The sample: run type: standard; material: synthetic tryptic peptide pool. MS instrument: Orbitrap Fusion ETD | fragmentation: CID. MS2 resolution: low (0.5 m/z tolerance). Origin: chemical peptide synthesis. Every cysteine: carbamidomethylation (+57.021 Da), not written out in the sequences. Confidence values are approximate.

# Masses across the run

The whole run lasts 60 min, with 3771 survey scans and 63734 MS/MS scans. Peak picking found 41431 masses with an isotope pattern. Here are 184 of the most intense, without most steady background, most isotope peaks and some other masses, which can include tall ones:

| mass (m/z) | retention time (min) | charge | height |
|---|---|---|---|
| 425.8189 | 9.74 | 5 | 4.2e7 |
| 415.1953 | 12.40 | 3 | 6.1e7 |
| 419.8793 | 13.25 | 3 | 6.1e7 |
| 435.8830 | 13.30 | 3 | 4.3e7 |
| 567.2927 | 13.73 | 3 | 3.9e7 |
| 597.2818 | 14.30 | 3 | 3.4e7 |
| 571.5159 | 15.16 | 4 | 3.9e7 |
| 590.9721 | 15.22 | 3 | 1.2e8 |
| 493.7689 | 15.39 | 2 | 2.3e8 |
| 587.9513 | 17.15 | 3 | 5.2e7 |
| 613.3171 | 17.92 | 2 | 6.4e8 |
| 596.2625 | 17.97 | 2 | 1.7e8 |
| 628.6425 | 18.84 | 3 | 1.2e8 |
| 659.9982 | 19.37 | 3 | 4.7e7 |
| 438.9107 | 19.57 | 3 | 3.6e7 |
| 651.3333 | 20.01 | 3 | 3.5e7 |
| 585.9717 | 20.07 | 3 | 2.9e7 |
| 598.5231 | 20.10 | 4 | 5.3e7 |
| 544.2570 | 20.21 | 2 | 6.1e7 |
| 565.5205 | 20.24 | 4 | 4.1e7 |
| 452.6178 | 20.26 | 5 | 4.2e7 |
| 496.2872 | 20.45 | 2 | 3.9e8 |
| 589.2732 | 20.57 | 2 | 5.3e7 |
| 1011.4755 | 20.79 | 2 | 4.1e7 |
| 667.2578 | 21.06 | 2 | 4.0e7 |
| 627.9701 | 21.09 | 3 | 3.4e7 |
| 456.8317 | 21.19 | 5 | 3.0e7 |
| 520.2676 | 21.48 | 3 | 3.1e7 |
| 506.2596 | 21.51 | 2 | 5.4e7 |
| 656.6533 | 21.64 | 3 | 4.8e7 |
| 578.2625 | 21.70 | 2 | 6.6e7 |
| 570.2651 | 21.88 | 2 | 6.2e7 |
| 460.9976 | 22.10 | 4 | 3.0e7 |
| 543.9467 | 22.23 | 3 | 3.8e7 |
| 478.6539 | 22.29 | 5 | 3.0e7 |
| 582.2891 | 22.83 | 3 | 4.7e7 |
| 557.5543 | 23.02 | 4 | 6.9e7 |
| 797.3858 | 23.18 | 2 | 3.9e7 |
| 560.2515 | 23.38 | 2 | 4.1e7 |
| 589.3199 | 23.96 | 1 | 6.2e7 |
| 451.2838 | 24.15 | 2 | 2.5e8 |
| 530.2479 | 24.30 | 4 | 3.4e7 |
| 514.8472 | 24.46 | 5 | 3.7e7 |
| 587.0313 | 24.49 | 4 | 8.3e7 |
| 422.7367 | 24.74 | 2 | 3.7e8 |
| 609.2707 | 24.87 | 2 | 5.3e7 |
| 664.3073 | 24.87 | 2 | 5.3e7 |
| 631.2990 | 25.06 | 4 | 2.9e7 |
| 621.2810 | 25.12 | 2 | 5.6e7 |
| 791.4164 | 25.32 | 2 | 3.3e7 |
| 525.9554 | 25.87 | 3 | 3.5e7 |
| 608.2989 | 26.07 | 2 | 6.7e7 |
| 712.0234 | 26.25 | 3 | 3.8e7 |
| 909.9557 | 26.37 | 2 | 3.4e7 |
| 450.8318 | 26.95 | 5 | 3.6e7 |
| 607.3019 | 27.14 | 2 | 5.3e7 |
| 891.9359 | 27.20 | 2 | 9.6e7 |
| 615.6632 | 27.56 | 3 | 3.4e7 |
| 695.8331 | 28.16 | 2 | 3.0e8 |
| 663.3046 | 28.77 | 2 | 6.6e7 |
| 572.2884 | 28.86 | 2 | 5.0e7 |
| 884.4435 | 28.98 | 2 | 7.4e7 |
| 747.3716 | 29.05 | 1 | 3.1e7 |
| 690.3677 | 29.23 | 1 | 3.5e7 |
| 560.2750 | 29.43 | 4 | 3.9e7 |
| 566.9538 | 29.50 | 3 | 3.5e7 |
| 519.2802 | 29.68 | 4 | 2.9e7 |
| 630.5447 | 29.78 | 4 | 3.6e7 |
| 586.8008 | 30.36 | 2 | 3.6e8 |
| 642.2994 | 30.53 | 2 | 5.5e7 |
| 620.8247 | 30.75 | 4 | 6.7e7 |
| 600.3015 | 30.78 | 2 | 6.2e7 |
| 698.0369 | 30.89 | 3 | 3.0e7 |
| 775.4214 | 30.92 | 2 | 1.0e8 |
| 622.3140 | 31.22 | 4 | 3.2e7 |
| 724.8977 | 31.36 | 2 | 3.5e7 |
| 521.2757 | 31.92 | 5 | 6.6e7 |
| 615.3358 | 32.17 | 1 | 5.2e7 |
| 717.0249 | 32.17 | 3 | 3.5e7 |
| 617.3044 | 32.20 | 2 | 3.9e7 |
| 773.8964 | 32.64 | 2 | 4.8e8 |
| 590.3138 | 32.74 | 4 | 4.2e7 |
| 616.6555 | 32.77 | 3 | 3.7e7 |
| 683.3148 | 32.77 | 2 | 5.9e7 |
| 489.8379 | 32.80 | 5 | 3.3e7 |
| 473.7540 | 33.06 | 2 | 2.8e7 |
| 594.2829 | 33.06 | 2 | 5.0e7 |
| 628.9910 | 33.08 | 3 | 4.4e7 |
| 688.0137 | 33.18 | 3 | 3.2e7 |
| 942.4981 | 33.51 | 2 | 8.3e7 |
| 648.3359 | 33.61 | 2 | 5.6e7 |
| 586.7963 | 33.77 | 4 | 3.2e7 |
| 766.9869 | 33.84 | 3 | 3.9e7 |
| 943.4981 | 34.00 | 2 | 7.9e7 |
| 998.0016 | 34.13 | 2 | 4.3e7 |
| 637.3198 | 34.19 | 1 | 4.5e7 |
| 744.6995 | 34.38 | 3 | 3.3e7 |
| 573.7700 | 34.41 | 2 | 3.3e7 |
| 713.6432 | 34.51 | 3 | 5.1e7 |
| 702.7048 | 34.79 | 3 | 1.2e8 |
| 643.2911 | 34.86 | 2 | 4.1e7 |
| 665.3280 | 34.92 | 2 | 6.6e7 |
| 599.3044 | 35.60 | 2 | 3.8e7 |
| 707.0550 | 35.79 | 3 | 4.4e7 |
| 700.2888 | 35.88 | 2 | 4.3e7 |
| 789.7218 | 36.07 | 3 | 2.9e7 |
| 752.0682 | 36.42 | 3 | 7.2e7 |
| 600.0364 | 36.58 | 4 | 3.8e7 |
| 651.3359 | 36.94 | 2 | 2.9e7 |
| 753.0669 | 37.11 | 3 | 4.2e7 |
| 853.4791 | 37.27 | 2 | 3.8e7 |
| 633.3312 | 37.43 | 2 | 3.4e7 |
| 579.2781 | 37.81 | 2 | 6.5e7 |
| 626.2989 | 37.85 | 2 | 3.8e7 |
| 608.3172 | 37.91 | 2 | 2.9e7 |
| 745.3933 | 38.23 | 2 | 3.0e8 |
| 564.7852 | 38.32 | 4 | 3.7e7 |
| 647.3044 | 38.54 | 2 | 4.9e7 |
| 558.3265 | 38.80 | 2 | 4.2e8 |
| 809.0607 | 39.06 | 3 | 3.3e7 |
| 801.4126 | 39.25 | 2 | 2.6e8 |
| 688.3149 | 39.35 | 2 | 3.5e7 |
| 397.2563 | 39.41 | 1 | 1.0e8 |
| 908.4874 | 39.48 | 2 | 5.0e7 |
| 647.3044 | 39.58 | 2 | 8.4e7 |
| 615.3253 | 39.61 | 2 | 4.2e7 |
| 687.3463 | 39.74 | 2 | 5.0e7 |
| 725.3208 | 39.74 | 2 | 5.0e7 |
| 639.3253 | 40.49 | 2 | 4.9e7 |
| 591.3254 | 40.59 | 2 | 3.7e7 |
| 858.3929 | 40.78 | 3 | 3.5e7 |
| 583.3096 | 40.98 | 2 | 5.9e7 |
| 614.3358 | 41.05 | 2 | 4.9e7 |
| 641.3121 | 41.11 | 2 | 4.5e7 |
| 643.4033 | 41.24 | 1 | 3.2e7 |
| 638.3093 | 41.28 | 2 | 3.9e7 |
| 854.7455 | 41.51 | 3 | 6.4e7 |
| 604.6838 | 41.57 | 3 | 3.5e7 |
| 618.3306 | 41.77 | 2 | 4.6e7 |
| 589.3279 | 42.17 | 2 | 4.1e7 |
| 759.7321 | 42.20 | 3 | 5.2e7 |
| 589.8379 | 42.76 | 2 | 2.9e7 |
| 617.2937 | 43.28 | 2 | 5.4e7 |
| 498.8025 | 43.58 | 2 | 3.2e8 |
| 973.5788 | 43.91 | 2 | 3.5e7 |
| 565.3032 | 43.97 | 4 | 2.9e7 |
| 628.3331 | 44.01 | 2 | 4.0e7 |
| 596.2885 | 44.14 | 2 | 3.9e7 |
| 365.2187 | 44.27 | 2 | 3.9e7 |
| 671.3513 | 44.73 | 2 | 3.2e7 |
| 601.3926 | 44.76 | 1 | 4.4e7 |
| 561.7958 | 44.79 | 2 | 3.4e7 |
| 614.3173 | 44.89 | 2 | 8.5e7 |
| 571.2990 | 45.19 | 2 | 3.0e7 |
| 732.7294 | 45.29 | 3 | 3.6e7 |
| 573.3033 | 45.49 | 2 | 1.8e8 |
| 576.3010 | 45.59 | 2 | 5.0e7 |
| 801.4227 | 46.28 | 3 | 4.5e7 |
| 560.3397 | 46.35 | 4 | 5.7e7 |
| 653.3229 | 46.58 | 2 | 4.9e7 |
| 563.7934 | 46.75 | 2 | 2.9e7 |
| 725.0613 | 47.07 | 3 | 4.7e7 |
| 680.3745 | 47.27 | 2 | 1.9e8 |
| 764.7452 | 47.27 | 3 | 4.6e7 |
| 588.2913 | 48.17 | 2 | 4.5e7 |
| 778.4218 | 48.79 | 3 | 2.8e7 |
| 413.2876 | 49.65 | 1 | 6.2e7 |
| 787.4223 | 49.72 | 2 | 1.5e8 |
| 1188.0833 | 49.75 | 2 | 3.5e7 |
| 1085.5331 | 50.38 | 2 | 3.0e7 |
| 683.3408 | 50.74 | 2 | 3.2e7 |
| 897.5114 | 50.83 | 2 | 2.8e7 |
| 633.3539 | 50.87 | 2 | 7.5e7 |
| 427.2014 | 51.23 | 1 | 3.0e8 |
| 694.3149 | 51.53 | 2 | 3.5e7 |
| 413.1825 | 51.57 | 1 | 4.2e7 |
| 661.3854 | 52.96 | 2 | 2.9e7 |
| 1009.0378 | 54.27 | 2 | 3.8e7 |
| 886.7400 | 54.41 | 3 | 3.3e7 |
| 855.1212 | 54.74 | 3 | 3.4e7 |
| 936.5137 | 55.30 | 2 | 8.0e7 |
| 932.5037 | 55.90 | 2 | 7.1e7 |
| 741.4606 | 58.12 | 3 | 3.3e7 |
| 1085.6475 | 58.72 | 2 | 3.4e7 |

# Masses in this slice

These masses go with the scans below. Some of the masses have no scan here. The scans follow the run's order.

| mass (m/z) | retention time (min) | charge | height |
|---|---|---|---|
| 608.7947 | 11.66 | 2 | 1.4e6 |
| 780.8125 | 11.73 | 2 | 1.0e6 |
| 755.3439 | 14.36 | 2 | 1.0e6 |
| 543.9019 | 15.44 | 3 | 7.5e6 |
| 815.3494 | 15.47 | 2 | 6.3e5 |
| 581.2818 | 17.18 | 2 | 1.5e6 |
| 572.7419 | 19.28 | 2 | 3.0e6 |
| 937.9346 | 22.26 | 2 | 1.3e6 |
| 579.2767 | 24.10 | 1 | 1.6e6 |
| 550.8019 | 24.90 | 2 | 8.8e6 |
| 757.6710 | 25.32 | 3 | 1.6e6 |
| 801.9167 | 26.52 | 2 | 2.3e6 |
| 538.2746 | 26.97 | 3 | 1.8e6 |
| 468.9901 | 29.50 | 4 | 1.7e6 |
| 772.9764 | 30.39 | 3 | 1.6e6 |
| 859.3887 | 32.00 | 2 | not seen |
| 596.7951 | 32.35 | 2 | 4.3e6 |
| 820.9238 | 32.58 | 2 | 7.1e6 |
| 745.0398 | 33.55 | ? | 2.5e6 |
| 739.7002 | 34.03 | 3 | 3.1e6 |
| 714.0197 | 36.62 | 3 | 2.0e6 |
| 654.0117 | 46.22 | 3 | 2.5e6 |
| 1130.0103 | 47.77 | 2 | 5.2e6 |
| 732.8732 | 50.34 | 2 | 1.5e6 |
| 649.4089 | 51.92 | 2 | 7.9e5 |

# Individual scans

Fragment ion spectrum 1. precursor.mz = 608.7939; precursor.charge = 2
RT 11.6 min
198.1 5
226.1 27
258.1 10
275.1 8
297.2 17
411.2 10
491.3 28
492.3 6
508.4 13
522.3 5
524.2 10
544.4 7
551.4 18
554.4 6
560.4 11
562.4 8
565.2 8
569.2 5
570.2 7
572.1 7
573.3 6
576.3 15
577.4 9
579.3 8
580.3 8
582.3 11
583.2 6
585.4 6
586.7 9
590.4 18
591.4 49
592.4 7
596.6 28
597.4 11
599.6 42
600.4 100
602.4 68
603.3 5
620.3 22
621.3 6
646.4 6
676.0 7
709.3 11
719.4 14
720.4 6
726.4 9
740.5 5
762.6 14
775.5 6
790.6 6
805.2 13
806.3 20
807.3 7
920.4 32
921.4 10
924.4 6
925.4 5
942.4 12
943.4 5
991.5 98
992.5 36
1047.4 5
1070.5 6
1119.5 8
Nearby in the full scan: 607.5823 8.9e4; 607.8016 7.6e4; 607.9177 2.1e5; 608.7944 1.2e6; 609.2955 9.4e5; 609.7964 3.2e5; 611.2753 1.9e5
What each peak is: 275.1 [y(2) +QK]; 491.3 [y(4) +SE]; 620.3 [y(5) +E]; 719.4 [y(6) +V]; 806.3 [y(7) +S]; 920.4 [y(8) +N]; 991.5 [y(9) +A]; 1119.5 [y(10) +Q]; 560.4 [y(10)^2+]; 226.1 [b(2) +PQ]; 297.2 [b(3) +A]; 411.2 [b(4) +N]; 726.4 [b(7) +SVE]; 942.4 [b(9) +SE]; 1070.5 [b(10) +Q]; 258.1 [y(2)-NH3]; 551.4 [y(10)-H2O^2+]; 579.3 [b(6)-H2O]; 709.3 [b(7)-NH3]; 924.4 [b(9)-H2O]; 198.1 [a(2)]; 599.6 [parent-H2O^2+]; 492.3 [y(4) isotope]; 621.3 [y(5) isotope]; 720.4 [y(6) isotope]; 807.3 [y(7) isotope]; 921.4 [y(8) isotope]; 943.4 [b(9) isotope]; 992.5 [y(9) isotope]
Likeliest peptide: PQANSVESEQK
Match probability: 99%

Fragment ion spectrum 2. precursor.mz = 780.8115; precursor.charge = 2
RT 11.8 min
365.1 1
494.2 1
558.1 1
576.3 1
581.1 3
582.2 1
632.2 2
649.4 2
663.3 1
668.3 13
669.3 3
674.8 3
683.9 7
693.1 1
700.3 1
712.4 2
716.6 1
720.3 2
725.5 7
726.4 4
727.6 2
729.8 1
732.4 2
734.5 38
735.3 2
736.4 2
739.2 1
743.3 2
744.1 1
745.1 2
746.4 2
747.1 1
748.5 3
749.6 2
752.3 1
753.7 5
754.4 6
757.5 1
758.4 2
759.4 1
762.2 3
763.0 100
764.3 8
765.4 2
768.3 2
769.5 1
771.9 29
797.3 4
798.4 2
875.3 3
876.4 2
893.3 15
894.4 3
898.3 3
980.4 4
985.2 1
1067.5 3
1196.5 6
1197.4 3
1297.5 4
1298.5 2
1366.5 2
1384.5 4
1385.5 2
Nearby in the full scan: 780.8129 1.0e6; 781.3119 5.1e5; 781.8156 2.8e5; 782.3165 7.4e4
What each peak is: 581.1 [y(6)]; 668.3 [y(7) +S]; 797.3 [y(8) +E]; 898.3 [y(9) +T]; 764.3 [b(8)]; 893.3 [b(9) +E]; 980.4 [b(10) +S]; 1067.5 [b(11) +S]; 1196.5 [b(12) +E]; 1297.5 [b(13) +T]; 875.3 [b(9)-H2O]; 771.9 [parent-H2O^2+]; 582.2 [y(6) isotope]; 669.3 [y(7) isotope]; 765.4 [b(8) isotope]; 798.4 [y(8) isotope]; 876.4 [b(9)-H2O isotope]; 894.4 [b(9) isotope]; 1197.4 [b(12) isotope]; 1298.5 [b(13) isotope]
Likeliest peptide: TGTDSNSTESSETSTG
Match probability: 99%

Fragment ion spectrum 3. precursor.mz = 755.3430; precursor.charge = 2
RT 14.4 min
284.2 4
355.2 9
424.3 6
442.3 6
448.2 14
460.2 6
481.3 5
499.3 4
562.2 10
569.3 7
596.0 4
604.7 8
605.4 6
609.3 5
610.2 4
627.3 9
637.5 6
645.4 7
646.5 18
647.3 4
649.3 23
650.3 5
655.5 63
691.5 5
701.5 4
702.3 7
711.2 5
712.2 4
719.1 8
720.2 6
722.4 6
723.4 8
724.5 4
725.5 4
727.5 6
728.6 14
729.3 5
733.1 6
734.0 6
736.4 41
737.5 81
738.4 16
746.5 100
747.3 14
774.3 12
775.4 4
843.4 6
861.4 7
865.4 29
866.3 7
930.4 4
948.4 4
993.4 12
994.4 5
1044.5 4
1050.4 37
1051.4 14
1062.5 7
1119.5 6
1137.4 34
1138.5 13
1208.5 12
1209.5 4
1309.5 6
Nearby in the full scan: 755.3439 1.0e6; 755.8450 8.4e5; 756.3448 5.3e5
What each peak is: 448.2 [y(4)]; 562.2 [y(5) +N]; 649.3 [y(6) +S]; 736.4 [y(7) +S]; 865.4 [y(8) +E]; 993.4 [y(9) +Q]; 1050.4 [y(10) +G]; 1137.4 [y(11) +S]; 569.3 [y(11)^2+]; 1208.5 [y(12) +A]; 604.7 [y(12)^2+]; 1309.5 [y(13) +T]; 655.5 [y(13)^2+]; 460.2 [b(5)]; 645.4 [b(7) +GQ]; 774.3 [b(8) +E]; 861.4 [b(9) +S]; 948.4 [b(10) +S]; 1062.5 [b(11) +N]; 646.5 [y(13)-H2O^2+]; 284.2 [b(3)-H2O]; 355.2 [b(4)-H2O]; 442.3 [b(5)-H2O]; 499.3 [b(6)-H2O]; 627.3 [b(7)-H2O]; 843.4 [b(9)-H2O]; 930.4 [b(10)-H2O]; 1044.5 [b(11)-H2O]; 746.5 [parent-H2O^2+]; 650.3 [y(6) isotope]; 775.4 [b(8) isotope]; 866.3 [y(8) isotope]; 994.4 [y(9) isotope]; 1051.4 [y(10) isotope]; 1138.5 [y(11) isotope]; 1209.5 [y(12) isotope]
Likeliest peptide: SLTASGQESSNGTDR
Match probability: 99%

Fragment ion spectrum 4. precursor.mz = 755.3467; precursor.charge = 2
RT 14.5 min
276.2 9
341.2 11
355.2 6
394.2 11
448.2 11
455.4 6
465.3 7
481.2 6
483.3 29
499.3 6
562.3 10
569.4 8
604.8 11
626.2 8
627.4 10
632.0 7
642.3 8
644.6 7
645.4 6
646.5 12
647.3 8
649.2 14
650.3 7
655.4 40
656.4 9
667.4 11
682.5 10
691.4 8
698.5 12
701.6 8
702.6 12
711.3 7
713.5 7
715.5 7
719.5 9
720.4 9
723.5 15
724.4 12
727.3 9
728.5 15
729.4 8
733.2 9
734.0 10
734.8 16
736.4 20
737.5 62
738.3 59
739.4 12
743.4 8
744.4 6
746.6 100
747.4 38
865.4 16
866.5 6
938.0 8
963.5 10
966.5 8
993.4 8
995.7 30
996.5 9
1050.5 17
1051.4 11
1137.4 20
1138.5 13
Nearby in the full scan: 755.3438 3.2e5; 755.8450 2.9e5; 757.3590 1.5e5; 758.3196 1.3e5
The same precursor as scan 3 and at about the same time. The peaks in common include that scan's y(7), y(8), y(9), y(10), y(11), y(11)^2+, y(12)^2+ and y(13)^2+.
What each peak is: 448.2 [y(4)]; 562.3 [y(5) +N]; 649.2 [y(6) +S]; 736.4 [y(7) +S]; 865.4 [y(8) +E]; 993.4 [y(9) +Q]; 1050.5 [y(10) +G]; 1137.4 [y(11) +S]; 569.4 [y(11)^2+]; 604.8 [y(12)^2+ +A]; 655.4 [y(13)^2+ +T]; 645.4 [b(7)]; 355.2 [b(4)-H2O]; 499.3 [b(6)-H2O]; 627.4 [b(7)-H2O]; 746.6 [parent-H2O^2+]; 650.3 [y(6) isotope]; 866.5 [y(8) isotope]; 1051.4 [y(10) isotope]; 1138.5 [y(11) isotope]
Likeliest peptide: SLTASGQESSNGTDR
Match probability: 99%

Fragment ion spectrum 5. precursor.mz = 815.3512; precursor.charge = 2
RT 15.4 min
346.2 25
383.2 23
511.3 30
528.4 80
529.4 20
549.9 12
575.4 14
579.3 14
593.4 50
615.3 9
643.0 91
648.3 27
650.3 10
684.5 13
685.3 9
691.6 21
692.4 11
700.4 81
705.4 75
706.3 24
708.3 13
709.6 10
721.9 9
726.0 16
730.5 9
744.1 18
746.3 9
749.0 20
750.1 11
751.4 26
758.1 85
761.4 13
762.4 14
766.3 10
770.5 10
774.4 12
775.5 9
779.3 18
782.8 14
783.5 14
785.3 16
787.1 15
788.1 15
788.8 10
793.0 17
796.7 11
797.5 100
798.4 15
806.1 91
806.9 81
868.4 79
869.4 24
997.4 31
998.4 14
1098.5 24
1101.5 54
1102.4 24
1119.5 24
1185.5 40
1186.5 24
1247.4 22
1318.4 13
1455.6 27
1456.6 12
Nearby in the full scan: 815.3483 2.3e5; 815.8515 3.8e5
What each peak is: 383.2 [y(3) +AHR]; 511.3 [y(4) +Q]; 648.3 [y(5) +H]; 705.4 [y(6) +G]; 868.4 [y(7) +Y]; 997.4 [y(8) +E]; 1098.5 [y(9) +T]; 549.9 [y(9)^2+]; 1185.5 [y(10) +S]; 593.4 [y(10)^2+]; 643.0 [y(11)^2+ +V]; 700.4 [y(12)^2+ +D]; 758.1 [y(13)^2+ +D]; 346.2 [b(3) +DDD]; 762.4 [b(7)]; 1119.5 [b(10) +YGH]; 1247.4 [b(11) +Q]; 1318.4 [b(12) +A]; 1455.6 [b(13) +H]; 615.3 [b(6)-H2O]; 1101.5 [b(10)-H2O]; 806.1 [parent-H2O^2+]; 706.3 [y(6) isotope]; 869.4 [y(7) isotope]; 998.4 [y(8) isotope]; 1102.4 [b(10)-H2O isotope]; 1186.5 [y(10) isotope]; 1456.6 [b(13) isotope]
Likeliest peptide: DDDVSTEYGHQAHR
Match probability: 99%

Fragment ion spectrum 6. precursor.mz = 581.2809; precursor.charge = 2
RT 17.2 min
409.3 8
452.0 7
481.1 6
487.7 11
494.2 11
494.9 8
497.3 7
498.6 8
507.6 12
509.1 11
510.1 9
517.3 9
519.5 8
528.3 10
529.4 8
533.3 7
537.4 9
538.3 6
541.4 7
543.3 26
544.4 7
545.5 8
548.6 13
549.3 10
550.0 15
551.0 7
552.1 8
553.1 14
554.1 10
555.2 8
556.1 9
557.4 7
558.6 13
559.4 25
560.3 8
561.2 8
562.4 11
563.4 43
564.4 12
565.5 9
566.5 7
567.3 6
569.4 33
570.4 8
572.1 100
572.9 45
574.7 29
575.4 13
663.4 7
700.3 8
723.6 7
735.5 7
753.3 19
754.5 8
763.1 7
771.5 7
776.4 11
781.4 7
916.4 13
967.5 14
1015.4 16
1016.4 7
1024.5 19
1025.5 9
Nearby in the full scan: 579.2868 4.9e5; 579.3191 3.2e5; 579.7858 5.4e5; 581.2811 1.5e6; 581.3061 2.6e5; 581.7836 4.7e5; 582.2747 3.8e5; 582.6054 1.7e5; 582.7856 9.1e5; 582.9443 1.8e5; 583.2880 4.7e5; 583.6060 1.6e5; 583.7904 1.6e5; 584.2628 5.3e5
What each peak is: 409.3 [y(3) +YVK]; 781.4 [y(7)]; 967.5 [y(9) +GE]; 1024.5 [y(10) +G]; 753.3 [b(8)]; 916.4 [b(9) +Y]; 1015.4 [b(10) +V]; 663.4 [y(6)-NH3]; 572.1 [parent-H2O^2+]; 754.5 [b(8) isotope]; 1016.4 [b(10) isotope]; 1025.5 [y(10) isotope]
Likeliest peptide: HGGETAAEYVK
Match probability: 99%

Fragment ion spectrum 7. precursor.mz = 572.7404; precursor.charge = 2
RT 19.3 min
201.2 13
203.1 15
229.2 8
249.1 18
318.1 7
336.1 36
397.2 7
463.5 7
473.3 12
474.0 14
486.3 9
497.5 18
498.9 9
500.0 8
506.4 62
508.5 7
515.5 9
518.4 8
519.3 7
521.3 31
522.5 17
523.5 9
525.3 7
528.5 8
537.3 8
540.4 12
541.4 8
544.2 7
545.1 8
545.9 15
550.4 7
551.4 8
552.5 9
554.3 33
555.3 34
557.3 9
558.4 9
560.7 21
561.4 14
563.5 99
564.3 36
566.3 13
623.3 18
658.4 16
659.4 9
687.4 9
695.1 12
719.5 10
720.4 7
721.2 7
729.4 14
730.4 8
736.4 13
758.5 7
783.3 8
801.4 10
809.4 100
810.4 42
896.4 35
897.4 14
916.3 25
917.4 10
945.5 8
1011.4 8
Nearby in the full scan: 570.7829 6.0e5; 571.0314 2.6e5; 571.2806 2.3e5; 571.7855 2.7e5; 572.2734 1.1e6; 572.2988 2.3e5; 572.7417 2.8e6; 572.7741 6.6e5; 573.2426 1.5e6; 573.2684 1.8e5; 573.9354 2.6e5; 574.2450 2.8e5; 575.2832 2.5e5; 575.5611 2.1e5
What each peak is: 249.1 [y(2) +DD]; 336.1 [y(3) +S]; 801.4 [y(7)]; 916.3 [y(8) +D]; 515.5 [y(9)^2+ +L]; 229.2 [b(2) +DL]; 809.4 [b(7)]; 896.4 [b(8) +S]; 318.1 [y(3)-H2O]; 783.3 [y(7)-H2O]; 201.2 [a(2)]; 506.4 [b(9)^2+ or y(9)-H2O^2+]; 563.5 [parent-H2O^2+]; 810.4 [b(7) isotope]; 897.4 [b(8) isotope]; 917.4 [y(8) isotope]
Likeliest peptide: DLDTHQVSDD
Match probability: 99%

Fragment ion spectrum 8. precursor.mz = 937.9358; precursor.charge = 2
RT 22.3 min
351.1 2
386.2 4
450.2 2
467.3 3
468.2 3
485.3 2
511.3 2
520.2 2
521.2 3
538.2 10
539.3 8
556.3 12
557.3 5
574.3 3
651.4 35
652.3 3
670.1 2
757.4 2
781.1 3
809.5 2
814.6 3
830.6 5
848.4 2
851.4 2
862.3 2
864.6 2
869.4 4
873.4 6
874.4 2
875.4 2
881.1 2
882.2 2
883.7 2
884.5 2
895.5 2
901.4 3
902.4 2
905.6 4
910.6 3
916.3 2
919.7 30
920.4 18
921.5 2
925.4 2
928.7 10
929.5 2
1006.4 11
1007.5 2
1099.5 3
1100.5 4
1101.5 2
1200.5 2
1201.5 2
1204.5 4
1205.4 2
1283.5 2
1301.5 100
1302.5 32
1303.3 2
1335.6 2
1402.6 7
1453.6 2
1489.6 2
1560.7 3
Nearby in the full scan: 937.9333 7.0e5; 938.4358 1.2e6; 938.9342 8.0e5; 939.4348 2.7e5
What each peak is: 1006.4 [y(9)]; 1204.5 [y(11) +PT]; 1301.5 [y(12) +P]; 651.4 [y(12)^2+]; 1402.6 [y(13) +T]; 1489.6 [y(14) +S]; 1560.7 [y(15) +A]; 830.6 [y(16)^2+ +V]; 574.3 [b(6)]; 869.4 [b(9) +PPT]; 1283.5 [y(12)-H2O]; 556.3 [b(6)-H2O]; 851.4 [b(9)-H2O]; 1453.6 [b(14)-H2O]; 928.7 [parent-H2O^2+]; 1007.5 [y(9) isotope]; 1205.4 [y(11) isotope]; 1302.5 [y(12) isotope]
Likeliest peptide: NTVASTPPTPTCEDAASR
Match probability: 90%

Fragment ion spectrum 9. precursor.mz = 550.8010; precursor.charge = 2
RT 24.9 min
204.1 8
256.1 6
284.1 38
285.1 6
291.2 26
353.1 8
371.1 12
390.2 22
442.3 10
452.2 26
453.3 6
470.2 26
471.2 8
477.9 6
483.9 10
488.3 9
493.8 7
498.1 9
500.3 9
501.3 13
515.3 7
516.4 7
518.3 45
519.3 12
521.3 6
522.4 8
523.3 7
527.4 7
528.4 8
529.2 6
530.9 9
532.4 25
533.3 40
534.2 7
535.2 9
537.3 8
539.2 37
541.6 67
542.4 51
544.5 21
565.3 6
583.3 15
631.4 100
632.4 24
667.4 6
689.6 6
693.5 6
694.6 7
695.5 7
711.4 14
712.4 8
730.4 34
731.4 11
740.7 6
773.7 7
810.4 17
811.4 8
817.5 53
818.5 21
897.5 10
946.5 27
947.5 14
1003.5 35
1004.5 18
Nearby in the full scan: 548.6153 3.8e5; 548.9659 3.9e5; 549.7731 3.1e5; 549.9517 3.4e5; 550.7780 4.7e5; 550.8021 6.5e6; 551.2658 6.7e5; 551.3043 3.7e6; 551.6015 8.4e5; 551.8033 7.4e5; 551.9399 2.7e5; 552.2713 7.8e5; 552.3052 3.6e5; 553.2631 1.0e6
What each peak is: 204.1 [y(2) +GK]; 291.2 [y(3) +S]; 390.2 [y(4) +V]; 518.3 [y(5) +Q]; 631.4 [y(6) +I]; 730.4 [y(7) +V]; 817.5 [y(8) +S]; 946.5 [y(9) +E]; 1003.5 [y(10) +G]; 284.1 [b(3) +PGE]; 371.1 [b(4) +S]; 470.2 [b(5) +V]; 583.3 [b(6) +I]; 711.4 [b(7) +Q]; 810.4 [b(8) +V]; 897.5 [b(9) +S]; 500.3 [y(5)-H2O]; 501.3 [y(5)-NH3]; 353.1 [b(4)-H2O]; 452.2 [b(5)-H2O]; 565.3 [b(6)-H2O]; 693.5 [b(7)-H2O]; 256.1 [a(3)]; 541.6 [parent-H2O^2+]; 453.3 [b(5)-H2O isotope]; 471.2 [b(5) isotope]; 519.3 [y(5) isotope]; 632.4 [y(6) isotope]; 731.4 [y(7) isotope]; 811.4 [b(8) isotope]; 818.5 [y(8) isotope]; 947.5 [y(9) isotope]; 1004.5 [y(10) isotope]
Likeliest peptide: PGESVIQVSGK
Match probability: 99%

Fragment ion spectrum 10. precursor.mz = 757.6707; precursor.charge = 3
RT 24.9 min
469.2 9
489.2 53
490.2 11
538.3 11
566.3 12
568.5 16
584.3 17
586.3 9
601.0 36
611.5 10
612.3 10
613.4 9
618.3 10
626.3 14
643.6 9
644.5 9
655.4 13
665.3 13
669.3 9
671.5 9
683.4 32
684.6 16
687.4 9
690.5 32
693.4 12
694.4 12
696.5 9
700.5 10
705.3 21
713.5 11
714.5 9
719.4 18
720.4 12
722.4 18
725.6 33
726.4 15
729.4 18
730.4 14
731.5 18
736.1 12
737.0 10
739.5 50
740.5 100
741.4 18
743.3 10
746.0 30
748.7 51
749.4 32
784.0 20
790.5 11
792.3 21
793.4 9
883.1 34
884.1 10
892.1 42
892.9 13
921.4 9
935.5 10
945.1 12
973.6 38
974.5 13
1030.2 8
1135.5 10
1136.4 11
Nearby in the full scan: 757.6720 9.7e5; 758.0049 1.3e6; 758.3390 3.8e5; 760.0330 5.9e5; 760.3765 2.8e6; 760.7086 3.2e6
What each peak is: 489.2 [y(4)]; 618.3 [y(5) +E]; 705.3 [y(6) +S]; 792.3 [y(7) +S]; 921.4 [y(8) +E]; 1136.4 [y(10) +SQ]; 729.4 [y(13)^2+ +HAL]; 945.1 [y(17)^2+]; 973.6 [y(18)^2+ +G]; 1030.2 [y(19)^2+ +L]; 1135.5 [b(11)]; 740.5 [b(14)^2+ +SQE]; 784.0 [b(15)^2+ +S]; 892.1 [b(17)^2+ +SE]; 883.1 [b(17)-H2O^2+]; 490.2 [y(4) isotope]; 793.4 [y(7) isotope]
Likeliest peptide: DPLGSTQDHALSQESSEPGCR
Match probability: 99%

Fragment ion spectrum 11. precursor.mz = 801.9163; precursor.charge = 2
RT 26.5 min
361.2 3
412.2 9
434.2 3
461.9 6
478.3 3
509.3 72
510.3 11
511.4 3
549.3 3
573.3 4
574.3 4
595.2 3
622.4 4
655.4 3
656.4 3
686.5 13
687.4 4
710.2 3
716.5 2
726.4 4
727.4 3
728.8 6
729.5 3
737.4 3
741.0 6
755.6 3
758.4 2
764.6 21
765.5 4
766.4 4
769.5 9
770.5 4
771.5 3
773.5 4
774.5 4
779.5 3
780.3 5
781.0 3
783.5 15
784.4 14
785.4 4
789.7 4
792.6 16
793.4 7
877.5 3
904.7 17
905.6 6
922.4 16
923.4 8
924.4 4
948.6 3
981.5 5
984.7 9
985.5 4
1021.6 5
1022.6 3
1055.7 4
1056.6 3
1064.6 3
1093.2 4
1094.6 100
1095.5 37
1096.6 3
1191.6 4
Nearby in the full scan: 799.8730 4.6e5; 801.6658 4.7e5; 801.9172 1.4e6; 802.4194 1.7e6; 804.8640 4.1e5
What each peak is: 412.2 [y(5)]; 509.3 [y(6) +P]; 622.4 [y(7) +L]; 877.5 [y(10) +PSA]; 948.6 [y(11) +A]; 655.4 [b(7)]; 726.4 [b(8) +A]; 981.5 [b(11) +PSA]; 1094.6 [b(12) +L]; 1191.6 [b(13) +P]; 764.6 [b(17)^2+]; 510.3 [y(6) isotope]; 1095.5 [b(12) isotope]
Likeliest peptide: ARPAGSDAPSALPPPAAG
Match probability: 99%

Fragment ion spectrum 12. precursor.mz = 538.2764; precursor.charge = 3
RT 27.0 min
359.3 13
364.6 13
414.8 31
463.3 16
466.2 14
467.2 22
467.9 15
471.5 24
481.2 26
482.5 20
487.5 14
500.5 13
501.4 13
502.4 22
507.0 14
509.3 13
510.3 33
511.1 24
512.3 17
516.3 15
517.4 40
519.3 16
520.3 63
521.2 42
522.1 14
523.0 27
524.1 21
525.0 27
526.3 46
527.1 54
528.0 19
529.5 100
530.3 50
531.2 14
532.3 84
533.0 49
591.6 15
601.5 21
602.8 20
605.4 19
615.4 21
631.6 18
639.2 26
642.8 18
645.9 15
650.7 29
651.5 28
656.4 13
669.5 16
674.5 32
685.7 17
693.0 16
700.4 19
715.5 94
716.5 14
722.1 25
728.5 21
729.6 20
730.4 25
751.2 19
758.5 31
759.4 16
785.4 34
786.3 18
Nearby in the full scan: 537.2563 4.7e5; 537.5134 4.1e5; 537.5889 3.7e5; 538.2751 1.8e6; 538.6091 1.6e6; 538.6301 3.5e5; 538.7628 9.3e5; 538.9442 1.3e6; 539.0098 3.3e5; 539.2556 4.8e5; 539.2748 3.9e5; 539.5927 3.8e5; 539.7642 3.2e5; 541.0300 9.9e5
What each peak is: 517.4 [y(5)]; 728.5 [y(7) +PN]; 785.4 [y(8) +G]; 642.8 [y(12)^2+]; 758.5 [y(15)^2+ +GSS]; 466.2 [b(5)]; 700.4 [b(7) +SF]; 414.8 [b(8)^2+ +Q]; 605.4 [b(12)^2+]; 532.3 [parent-H2O^3+]; 786.3 [y(8) isotope]
Likeliest peptide: PGSSHSFQGPNLVTGK
Match probability: 99%

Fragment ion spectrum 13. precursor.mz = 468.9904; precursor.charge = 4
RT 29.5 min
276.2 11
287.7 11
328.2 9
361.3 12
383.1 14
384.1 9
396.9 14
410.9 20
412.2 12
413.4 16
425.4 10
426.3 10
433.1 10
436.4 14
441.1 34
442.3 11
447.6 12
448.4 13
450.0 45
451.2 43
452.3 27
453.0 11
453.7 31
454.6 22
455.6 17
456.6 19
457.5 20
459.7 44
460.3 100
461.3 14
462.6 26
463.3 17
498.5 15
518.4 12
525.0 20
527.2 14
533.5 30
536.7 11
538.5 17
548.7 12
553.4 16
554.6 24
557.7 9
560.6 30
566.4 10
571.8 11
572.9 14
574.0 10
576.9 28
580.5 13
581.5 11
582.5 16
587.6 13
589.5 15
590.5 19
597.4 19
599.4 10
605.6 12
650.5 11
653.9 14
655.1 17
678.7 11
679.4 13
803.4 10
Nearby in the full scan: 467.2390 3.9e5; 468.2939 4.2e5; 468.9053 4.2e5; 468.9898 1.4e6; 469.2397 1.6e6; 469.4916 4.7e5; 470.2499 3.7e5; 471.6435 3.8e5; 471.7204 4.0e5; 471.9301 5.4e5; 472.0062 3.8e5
What each peak is: 276.2 [y(2) +EK]; 518.4 [y(4) +LE]; 527.2 [y(9)^2+]; 576.9 [y(10)^2+ +V]; 650.5 [y(11)^2+ +F]; 560.6 [y(15)^3+]; 410.9 [b(8)^2+]; 460.3 [b(9)^2+ +V]; 525.0 [b(10)^2+ +E]
Likeliest peptide: GHANHGFVVEVAHLEEK
Match probability: 99%

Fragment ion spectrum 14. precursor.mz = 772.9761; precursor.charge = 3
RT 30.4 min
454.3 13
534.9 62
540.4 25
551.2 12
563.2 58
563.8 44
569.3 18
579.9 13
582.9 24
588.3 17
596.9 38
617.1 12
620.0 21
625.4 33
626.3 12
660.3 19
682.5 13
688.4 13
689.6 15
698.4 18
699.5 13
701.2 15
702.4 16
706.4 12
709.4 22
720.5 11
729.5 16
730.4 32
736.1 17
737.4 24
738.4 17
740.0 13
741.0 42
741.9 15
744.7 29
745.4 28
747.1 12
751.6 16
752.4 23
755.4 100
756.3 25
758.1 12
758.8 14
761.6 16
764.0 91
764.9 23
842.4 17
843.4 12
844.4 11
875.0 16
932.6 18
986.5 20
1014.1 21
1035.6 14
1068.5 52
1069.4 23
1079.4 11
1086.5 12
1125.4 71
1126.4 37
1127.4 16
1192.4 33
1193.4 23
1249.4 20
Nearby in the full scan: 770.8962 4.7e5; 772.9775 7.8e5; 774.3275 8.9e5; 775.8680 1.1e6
What each peak is: nothing assigned
Likeliest peptide: no peptide assigned

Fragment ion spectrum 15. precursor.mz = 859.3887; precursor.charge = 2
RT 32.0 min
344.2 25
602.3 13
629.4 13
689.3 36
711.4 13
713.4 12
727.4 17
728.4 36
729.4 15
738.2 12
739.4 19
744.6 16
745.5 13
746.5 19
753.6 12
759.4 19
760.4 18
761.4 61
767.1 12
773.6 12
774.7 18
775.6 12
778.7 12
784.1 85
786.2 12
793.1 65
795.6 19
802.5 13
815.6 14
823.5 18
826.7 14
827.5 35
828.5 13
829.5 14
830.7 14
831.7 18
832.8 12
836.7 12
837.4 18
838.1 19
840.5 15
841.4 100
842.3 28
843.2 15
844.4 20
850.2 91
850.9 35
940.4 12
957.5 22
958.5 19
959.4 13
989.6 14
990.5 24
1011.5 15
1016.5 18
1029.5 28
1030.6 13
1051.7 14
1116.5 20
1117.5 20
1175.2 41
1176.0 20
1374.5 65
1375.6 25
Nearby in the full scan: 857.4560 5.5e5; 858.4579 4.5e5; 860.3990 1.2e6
What each peak is: 344.2 [y(3) +PLD]; 602.3 [y(6) +SGN]; 689.3 [y(7) +S]; 760.4 [y(8) +A]; 990.5 [y(10) +ET]; 802.5 [y(15)^2+]; 629.4 [b(5)]; 728.4 [b(6) +V]; 1029.5 [b(9) +ETA]; 1116.5 [b(10) +S]; 1374.5 [b(13) +SGN]; 793.1 [b(15)^2+ +PL]; 844.4 [y(9)-NH3]; 940.4 [b(8)-H2O]; 1011.5 [b(9)-H2O]; 850.2 [parent-H2O^2+]; 729.4 [b(6) isotope]; 1030.6 [b(9) isotope]; 1375.6 [b(13) isotope]
Likeliest peptide: NTHEFVETASSGNPLD
Match probability: 99%

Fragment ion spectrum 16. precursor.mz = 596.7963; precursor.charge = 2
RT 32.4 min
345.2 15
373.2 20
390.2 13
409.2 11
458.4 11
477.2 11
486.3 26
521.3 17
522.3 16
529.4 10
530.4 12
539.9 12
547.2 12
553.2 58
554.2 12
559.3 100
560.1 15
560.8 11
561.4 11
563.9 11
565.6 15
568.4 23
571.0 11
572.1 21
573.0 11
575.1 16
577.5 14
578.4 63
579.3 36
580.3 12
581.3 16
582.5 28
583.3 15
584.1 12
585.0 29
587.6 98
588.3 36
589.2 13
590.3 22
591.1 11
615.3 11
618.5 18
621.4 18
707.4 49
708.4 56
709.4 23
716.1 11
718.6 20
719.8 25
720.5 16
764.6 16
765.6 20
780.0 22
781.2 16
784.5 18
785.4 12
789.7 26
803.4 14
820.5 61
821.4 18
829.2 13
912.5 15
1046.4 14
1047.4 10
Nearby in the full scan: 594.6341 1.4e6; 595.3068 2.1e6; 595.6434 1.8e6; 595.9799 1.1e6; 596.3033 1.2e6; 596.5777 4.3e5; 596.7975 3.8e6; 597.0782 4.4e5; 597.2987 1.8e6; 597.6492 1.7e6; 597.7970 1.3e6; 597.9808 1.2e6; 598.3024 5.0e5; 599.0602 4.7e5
What each peak is: 390.2 [y(3) +GWK]; 477.2 [y(4) +S]; 578.4 [y(5) +T]; 707.4 [y(6) +E]; 820.5 [y(7) +L]; 373.2 [b(4)]; 486.3 [b(5) +L]; 615.3 [b(6) +E]; 803.4 [b(8) +TS]; 1046.4 [b(10) +GW]; 345.2 [a(4)]; 587.6 [parent-H2O^2+]; 821.4 [y(7) isotope]; 1047.4 [b(10) isotope]
Likeliest peptide: ASDVLETSGWK
Match probability: 99%

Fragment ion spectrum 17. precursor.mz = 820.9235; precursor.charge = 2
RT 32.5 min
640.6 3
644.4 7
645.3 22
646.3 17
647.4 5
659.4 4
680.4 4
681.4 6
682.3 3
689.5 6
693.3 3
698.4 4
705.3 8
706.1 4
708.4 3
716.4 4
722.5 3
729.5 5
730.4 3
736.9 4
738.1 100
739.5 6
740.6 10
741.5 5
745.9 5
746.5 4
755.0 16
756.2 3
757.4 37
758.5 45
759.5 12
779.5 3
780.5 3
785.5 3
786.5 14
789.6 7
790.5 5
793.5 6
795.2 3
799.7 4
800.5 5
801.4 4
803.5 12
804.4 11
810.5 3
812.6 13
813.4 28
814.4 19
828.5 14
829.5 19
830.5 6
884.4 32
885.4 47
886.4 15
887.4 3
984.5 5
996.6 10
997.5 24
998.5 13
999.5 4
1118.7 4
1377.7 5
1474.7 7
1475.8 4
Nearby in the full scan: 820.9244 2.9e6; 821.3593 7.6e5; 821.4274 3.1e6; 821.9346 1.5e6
What each peak is: 645.3 [y(6)]; 716.4 [y(7) +A]; 813.4 [y(8) +P]; 884.4 [y(9) +A]; 997.5 [y(10) +I]; 644.4 [b(6)]; 757.4 [b(7) +I]; 828.5 [b(8) +A]; 996.6 [b(10) +PA]; 739.5 [b(7)-H2O]; 810.5 [b(8)-H2O]; 729.5 [a(7)]; 800.5 [a(8)]; 814.4 [y(8) isotope]; 998.5 [y(10) isotope]
Likeliest peptide: VKESSIIAPAPAEDVD
Match probability: 90%

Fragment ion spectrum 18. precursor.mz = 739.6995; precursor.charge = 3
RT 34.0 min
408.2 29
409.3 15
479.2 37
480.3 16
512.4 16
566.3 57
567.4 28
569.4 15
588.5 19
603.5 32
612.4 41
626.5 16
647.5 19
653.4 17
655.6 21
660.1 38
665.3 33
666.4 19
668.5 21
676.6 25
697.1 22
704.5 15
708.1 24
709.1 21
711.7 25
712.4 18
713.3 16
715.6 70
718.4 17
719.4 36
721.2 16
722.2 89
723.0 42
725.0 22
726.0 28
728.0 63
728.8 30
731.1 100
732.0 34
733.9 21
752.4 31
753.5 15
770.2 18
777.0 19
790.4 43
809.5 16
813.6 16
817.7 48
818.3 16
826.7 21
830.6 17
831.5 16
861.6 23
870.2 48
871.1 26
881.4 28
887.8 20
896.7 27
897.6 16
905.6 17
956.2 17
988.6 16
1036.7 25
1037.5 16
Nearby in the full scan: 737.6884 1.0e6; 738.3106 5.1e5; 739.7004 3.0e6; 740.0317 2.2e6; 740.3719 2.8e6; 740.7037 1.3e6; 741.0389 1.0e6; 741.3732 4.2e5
What each peak is: 408.2 [y(3) +TCK]; 479.2 [y(4) +A]; 566.3 [y(5) +S]; 665.3 [y(6) +V]; 752.4 [y(7) +S]; 881.4 [y(8) +E]; 653.4 [b(6)]; 512.4 [b(10)^2+]; 612.4 [b(12)^2+ +IS]; 777.0 [b(15)^2+ +LES]; 826.7 [b(16)^2+ +V]; 870.2 [b(17)^2+ +S]; 905.6 [b(18)^2+ +A]; 956.2 [b(19)^2+ +T]; 480.3 [y(4) isotope]; 567.4 [y(5) isotope]; 666.4 [y(6) isotope]; 753.5 [y(7) isotope]
Likeliest peptide: ATNTQHAVEAISLESVSATCK
Match probability: 99%

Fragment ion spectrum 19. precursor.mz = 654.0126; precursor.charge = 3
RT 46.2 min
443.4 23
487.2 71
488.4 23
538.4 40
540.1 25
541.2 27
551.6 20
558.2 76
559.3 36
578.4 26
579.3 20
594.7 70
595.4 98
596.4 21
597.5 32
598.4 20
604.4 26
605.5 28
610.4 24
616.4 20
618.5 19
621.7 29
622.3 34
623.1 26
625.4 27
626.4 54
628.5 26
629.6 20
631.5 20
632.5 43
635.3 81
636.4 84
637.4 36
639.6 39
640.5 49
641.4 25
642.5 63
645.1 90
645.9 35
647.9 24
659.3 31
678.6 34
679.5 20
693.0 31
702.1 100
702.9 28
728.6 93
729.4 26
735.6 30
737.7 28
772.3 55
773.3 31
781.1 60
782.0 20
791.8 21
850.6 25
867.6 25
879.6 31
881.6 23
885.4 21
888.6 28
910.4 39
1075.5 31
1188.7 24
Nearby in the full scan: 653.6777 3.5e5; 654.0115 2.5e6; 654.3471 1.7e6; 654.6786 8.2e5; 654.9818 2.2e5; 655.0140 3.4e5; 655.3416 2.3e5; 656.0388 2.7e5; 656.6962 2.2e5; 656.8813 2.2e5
What each peak is: 487.2 [y(4)]; 558.2 [y(5) +A]; 659.3 [y(6) +T]; 772.3 [y(7) +I]; 885.4 [y(8) +L]; 443.4 [y(8)^2+]; 888.6 [y(16)^2+]; 1075.5 [b(10)]; 538.4 [b(10)^2+]; 1188.7 [b(11) +L]; 594.7 [b(11)^2+]; 702.1 [b(13)^2+ +IT]; 737.7 [b(14)^2+ +A]; 781.1 [b(15)^2+ +S]; 541.2 [y(10)^2+ or y(5)-NH3]; 879.6 [b(8) or y(16)-H2O^2+]; 647.9 [parent-H2O^3+]; 488.4 [y(4) isotope]; 559.3 [y(5) isotope]; 773.3 [y(7) isotope]
Likeliest peptide: ALAFHPIEPVLITASEDH
Match probability: 99%

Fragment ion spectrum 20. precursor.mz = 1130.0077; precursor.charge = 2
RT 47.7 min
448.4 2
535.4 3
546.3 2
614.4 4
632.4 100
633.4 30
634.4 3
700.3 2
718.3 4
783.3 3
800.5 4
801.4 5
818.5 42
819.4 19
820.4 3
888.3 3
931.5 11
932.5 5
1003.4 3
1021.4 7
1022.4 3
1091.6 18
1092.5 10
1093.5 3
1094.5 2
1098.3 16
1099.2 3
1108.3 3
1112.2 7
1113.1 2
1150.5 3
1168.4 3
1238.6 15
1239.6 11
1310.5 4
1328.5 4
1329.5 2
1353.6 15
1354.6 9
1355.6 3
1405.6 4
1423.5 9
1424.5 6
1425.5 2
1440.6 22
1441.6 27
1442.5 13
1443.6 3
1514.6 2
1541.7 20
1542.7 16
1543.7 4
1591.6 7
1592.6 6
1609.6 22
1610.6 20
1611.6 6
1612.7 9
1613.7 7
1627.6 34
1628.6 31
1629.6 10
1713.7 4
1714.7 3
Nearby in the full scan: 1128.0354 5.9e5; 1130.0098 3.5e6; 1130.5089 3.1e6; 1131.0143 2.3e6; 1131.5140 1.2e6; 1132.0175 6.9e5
What each peak is: 448.4 [y(4)]; 535.4 [y(5) +S]; 632.4 [y(6) +P]; 818.5 [y(7) +W]; 931.5 [y(8) +L]; 1091.6 [y(9) +C]; 1238.6 [y(10) +F]; 1353.6 [y(11) +D]; 1440.6 [y(12) +S]; 1541.7 [y(13) +T]; 1612.7 [y(14) +A]; 1713.7 [y(15) +T]; 546.3 [b(5)]; 718.3 [b(7) +TA]; 1021.4 [b(10) +TSD]; 1168.4 [b(11) +F]; 1328.5 [b(12) +C]; 1441.6 [b(13) +L]; 1627.6 [b(14) +W]; 614.4 [y(6)-H2O]; 800.5 [y(7)-H2O]; 700.3 [b(7)-H2O]; 888.3 [b(9)-H2O]; 1003.4 [b(10)-H2O]; 1150.5 [b(11)-H2O]; 1310.5 [b(12)-H2O]; 1423.5 [b(13)-H2O]; 1609.6 [b(14)-H2O]; 633.4 [y(6) isotope]; 932.5 [y(8) isotope]; 1022.4 [b(10) isotope]; 1092.5 [y(9) isotope]; 1239.6 [y(10) isotope]; 1329.5 [b(12) isotope]; 1354.6 [y(11) isotope]; 1424.5 [b(13)-H2O isotope]; 1442.5 [b(13) isotope]; 1542.7 [y(13) isotope]; 1610.6 [b(14)-H2O isotope]; 1613.7 [y(14) isotope]; 1628.6 [b(14) isotope]; 1714.7 [y(15) isotope]
Likeliest peptide: ISDDDTATSDFCLWPSTLSK
Match probability: 99%

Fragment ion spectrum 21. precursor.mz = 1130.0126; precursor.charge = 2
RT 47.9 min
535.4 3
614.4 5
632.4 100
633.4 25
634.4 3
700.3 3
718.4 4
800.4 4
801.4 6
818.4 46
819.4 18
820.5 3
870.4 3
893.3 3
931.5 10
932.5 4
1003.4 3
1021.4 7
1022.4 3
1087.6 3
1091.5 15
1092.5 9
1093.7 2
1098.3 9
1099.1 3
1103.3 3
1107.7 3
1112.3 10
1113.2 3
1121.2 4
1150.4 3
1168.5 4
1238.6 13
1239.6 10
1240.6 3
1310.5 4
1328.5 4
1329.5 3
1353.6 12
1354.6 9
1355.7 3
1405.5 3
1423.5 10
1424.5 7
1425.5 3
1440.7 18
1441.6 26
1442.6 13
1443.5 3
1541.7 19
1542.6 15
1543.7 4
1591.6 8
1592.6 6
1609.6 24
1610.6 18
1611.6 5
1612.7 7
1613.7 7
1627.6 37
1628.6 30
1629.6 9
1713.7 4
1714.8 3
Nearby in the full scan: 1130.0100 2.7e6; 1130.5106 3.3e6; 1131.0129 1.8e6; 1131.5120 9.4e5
Same precursor as scan 20 and at about the same time. Recurring here: that scan's y(8), y(9), y(10), y(11), y(12), y(13), y(14) and y(15).
What each peak is: 535.4 [y(5)]; 632.4 [y(6) +P]; 818.4 [y(7) +W]; 931.5 [y(8) +L]; 1091.5 [y(9) +C]; 1238.6 [y(10) +F]; 1353.6 [y(11) +D]; 1440.7 [y(12) +S]; 1541.7 [y(13) +T]; 1612.7 [y(14) +A]; 1713.7 [y(15) +T]; 718.4 [b(7)]; 1021.4 [b(10) +TSD]; 1168.5 [b(11) +F]; 1328.5 [b(12) +C]; 1441.6 [b(13) +L]; 1627.6 [b(14) +W]; 614.4 [y(6)-H2O]; 800.4 [y(7)-H2O]; 700.3 [b(7)-H2O]; 1003.4 [b(10)-H2O]; 1150.4 [b(11)-H2O]; 1310.5 [b(12)-H2O]; 1423.5 [b(13)-H2O]; 1609.6 [b(14)-H2O]; 1121.2 [parent-H2O^2+]; 633.4 [y(6) isotope]; 932.5 [y(8) isotope]; 1022.4 [b(10) isotope]; 1092.5 [y(9) isotope]; 1239.6 [y(10) isotope]; 1329.5 [b(12) isotope]; 1354.6 [y(11) isotope]; 1442.6 [b(13) isotope]; 1542.6 [y(13) isotope]; 1610.6 [b(14)-H2O isotope]; 1613.7 [y(14) isotope]; 1628.6 [b(14) isotope]; 1714.8 [y(15) isotope]
Likeliest peptide: ISDDDTATSDFCLWPSTLSK
Match probability: 99%

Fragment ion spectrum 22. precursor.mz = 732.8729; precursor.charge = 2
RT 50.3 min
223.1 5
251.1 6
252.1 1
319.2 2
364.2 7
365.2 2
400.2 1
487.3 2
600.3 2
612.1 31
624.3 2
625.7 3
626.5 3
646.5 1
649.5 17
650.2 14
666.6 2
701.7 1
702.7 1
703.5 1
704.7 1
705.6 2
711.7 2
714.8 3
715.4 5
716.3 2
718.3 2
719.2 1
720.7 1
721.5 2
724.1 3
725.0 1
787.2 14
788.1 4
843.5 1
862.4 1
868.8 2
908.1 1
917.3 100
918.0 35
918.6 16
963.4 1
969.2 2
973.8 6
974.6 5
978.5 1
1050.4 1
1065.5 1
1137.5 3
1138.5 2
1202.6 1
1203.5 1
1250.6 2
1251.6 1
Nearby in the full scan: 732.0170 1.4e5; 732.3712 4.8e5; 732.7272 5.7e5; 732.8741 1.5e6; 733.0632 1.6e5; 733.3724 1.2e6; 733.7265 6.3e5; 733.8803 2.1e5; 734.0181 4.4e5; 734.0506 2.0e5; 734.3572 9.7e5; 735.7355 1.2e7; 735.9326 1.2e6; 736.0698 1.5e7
What each peak is: 1137.5 [y(10)]; 1250.6 [y(11) +I]; 625.7 [y(11)^2+]; 650.2 [b(12)^2+]; 724.1 [parent-H2O^2+]; 1138.5 [y(10) isotope]; 1251.6 [y(11) isotope]
Likeliest peptide: TLISSTDFLSHPF
Match probability: 90%

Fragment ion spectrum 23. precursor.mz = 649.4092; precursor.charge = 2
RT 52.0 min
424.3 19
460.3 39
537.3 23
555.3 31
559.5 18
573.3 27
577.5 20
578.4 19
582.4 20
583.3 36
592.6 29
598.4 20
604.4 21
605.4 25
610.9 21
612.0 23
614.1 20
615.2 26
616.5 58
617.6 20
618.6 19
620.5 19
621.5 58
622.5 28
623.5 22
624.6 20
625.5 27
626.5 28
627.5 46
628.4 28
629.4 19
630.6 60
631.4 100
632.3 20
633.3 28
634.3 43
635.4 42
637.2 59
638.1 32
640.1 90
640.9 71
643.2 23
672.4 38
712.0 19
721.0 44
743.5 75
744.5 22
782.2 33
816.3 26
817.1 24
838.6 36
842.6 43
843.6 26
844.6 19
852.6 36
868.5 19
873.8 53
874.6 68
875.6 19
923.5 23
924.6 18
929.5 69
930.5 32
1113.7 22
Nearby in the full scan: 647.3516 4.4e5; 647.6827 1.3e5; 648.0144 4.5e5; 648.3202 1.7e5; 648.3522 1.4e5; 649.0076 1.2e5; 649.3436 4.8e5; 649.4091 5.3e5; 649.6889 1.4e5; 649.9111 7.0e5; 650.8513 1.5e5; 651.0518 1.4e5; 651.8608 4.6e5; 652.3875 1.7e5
What each peak is: 460.3 [y(4)]; 573.3 [y(5) +I]; 672.4 [y(6) +V]; 743.5 [y(7) +A]; 842.6 [y(8) +V]; 929.5 [y(9) +S]; 1113.7 [y(11) +AL]; 555.3 [b(6)]; 626.5 [b(7) +A]; 838.6 [b(9) +VI]; 537.3 [b(6)-H2O]; 598.4 [a(7)]; 640.1 [parent-H2O^2+]; 744.5 [y(7) isotope]; 843.6 [y(8) isotope]; 930.5 [y(9) isotope]
Likeliest peptide: LAALSVAVIELAK
Match probability: 99%

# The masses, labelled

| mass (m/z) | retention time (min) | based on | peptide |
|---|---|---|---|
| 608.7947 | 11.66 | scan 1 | PQANSVESEQK |
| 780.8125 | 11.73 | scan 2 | TGTDSNSTESSETSTG |
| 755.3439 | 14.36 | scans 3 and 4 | SLTASGQESSNGTDR |
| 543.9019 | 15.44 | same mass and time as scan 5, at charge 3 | DDDVSTEYGHQAHR |
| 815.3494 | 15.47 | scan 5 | DDDVSTEYGHQAHR |
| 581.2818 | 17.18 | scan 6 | HGGETAAEYVK |
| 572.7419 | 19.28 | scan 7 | DLDTHQVSDD |
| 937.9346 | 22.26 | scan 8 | NTVASTPPTPTCEDAASR |
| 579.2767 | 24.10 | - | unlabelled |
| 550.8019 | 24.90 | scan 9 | PGESVIQVSGK |
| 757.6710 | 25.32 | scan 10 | DPLGSTQDHALSQESSEPGCR |
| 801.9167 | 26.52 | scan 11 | ARPAGSDAPSALPPPAAG |
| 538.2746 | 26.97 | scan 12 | PGSSHSFQGPNLVTGK |
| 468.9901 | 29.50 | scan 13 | GHANHGFVVEVAHLEEK |
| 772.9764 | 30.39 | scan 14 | unlabelled |
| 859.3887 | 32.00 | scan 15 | NTHEFVETASSGNPLD |
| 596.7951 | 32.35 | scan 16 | ASDVLETSGWK |
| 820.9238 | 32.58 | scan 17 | VKESSIIAPAPAEDVD |
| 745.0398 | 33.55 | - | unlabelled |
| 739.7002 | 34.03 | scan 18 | ATNTQHAVEAISLESVSATCK |
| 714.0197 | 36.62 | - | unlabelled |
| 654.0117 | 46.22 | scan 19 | ALAFHPIEPVLITASEDH |
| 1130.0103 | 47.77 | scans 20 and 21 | ISDDDTATSDFCLWPSTLSK |
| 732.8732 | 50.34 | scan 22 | TLISSTDFLSHPF |
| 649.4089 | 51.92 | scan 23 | LAALSVAVIELAK |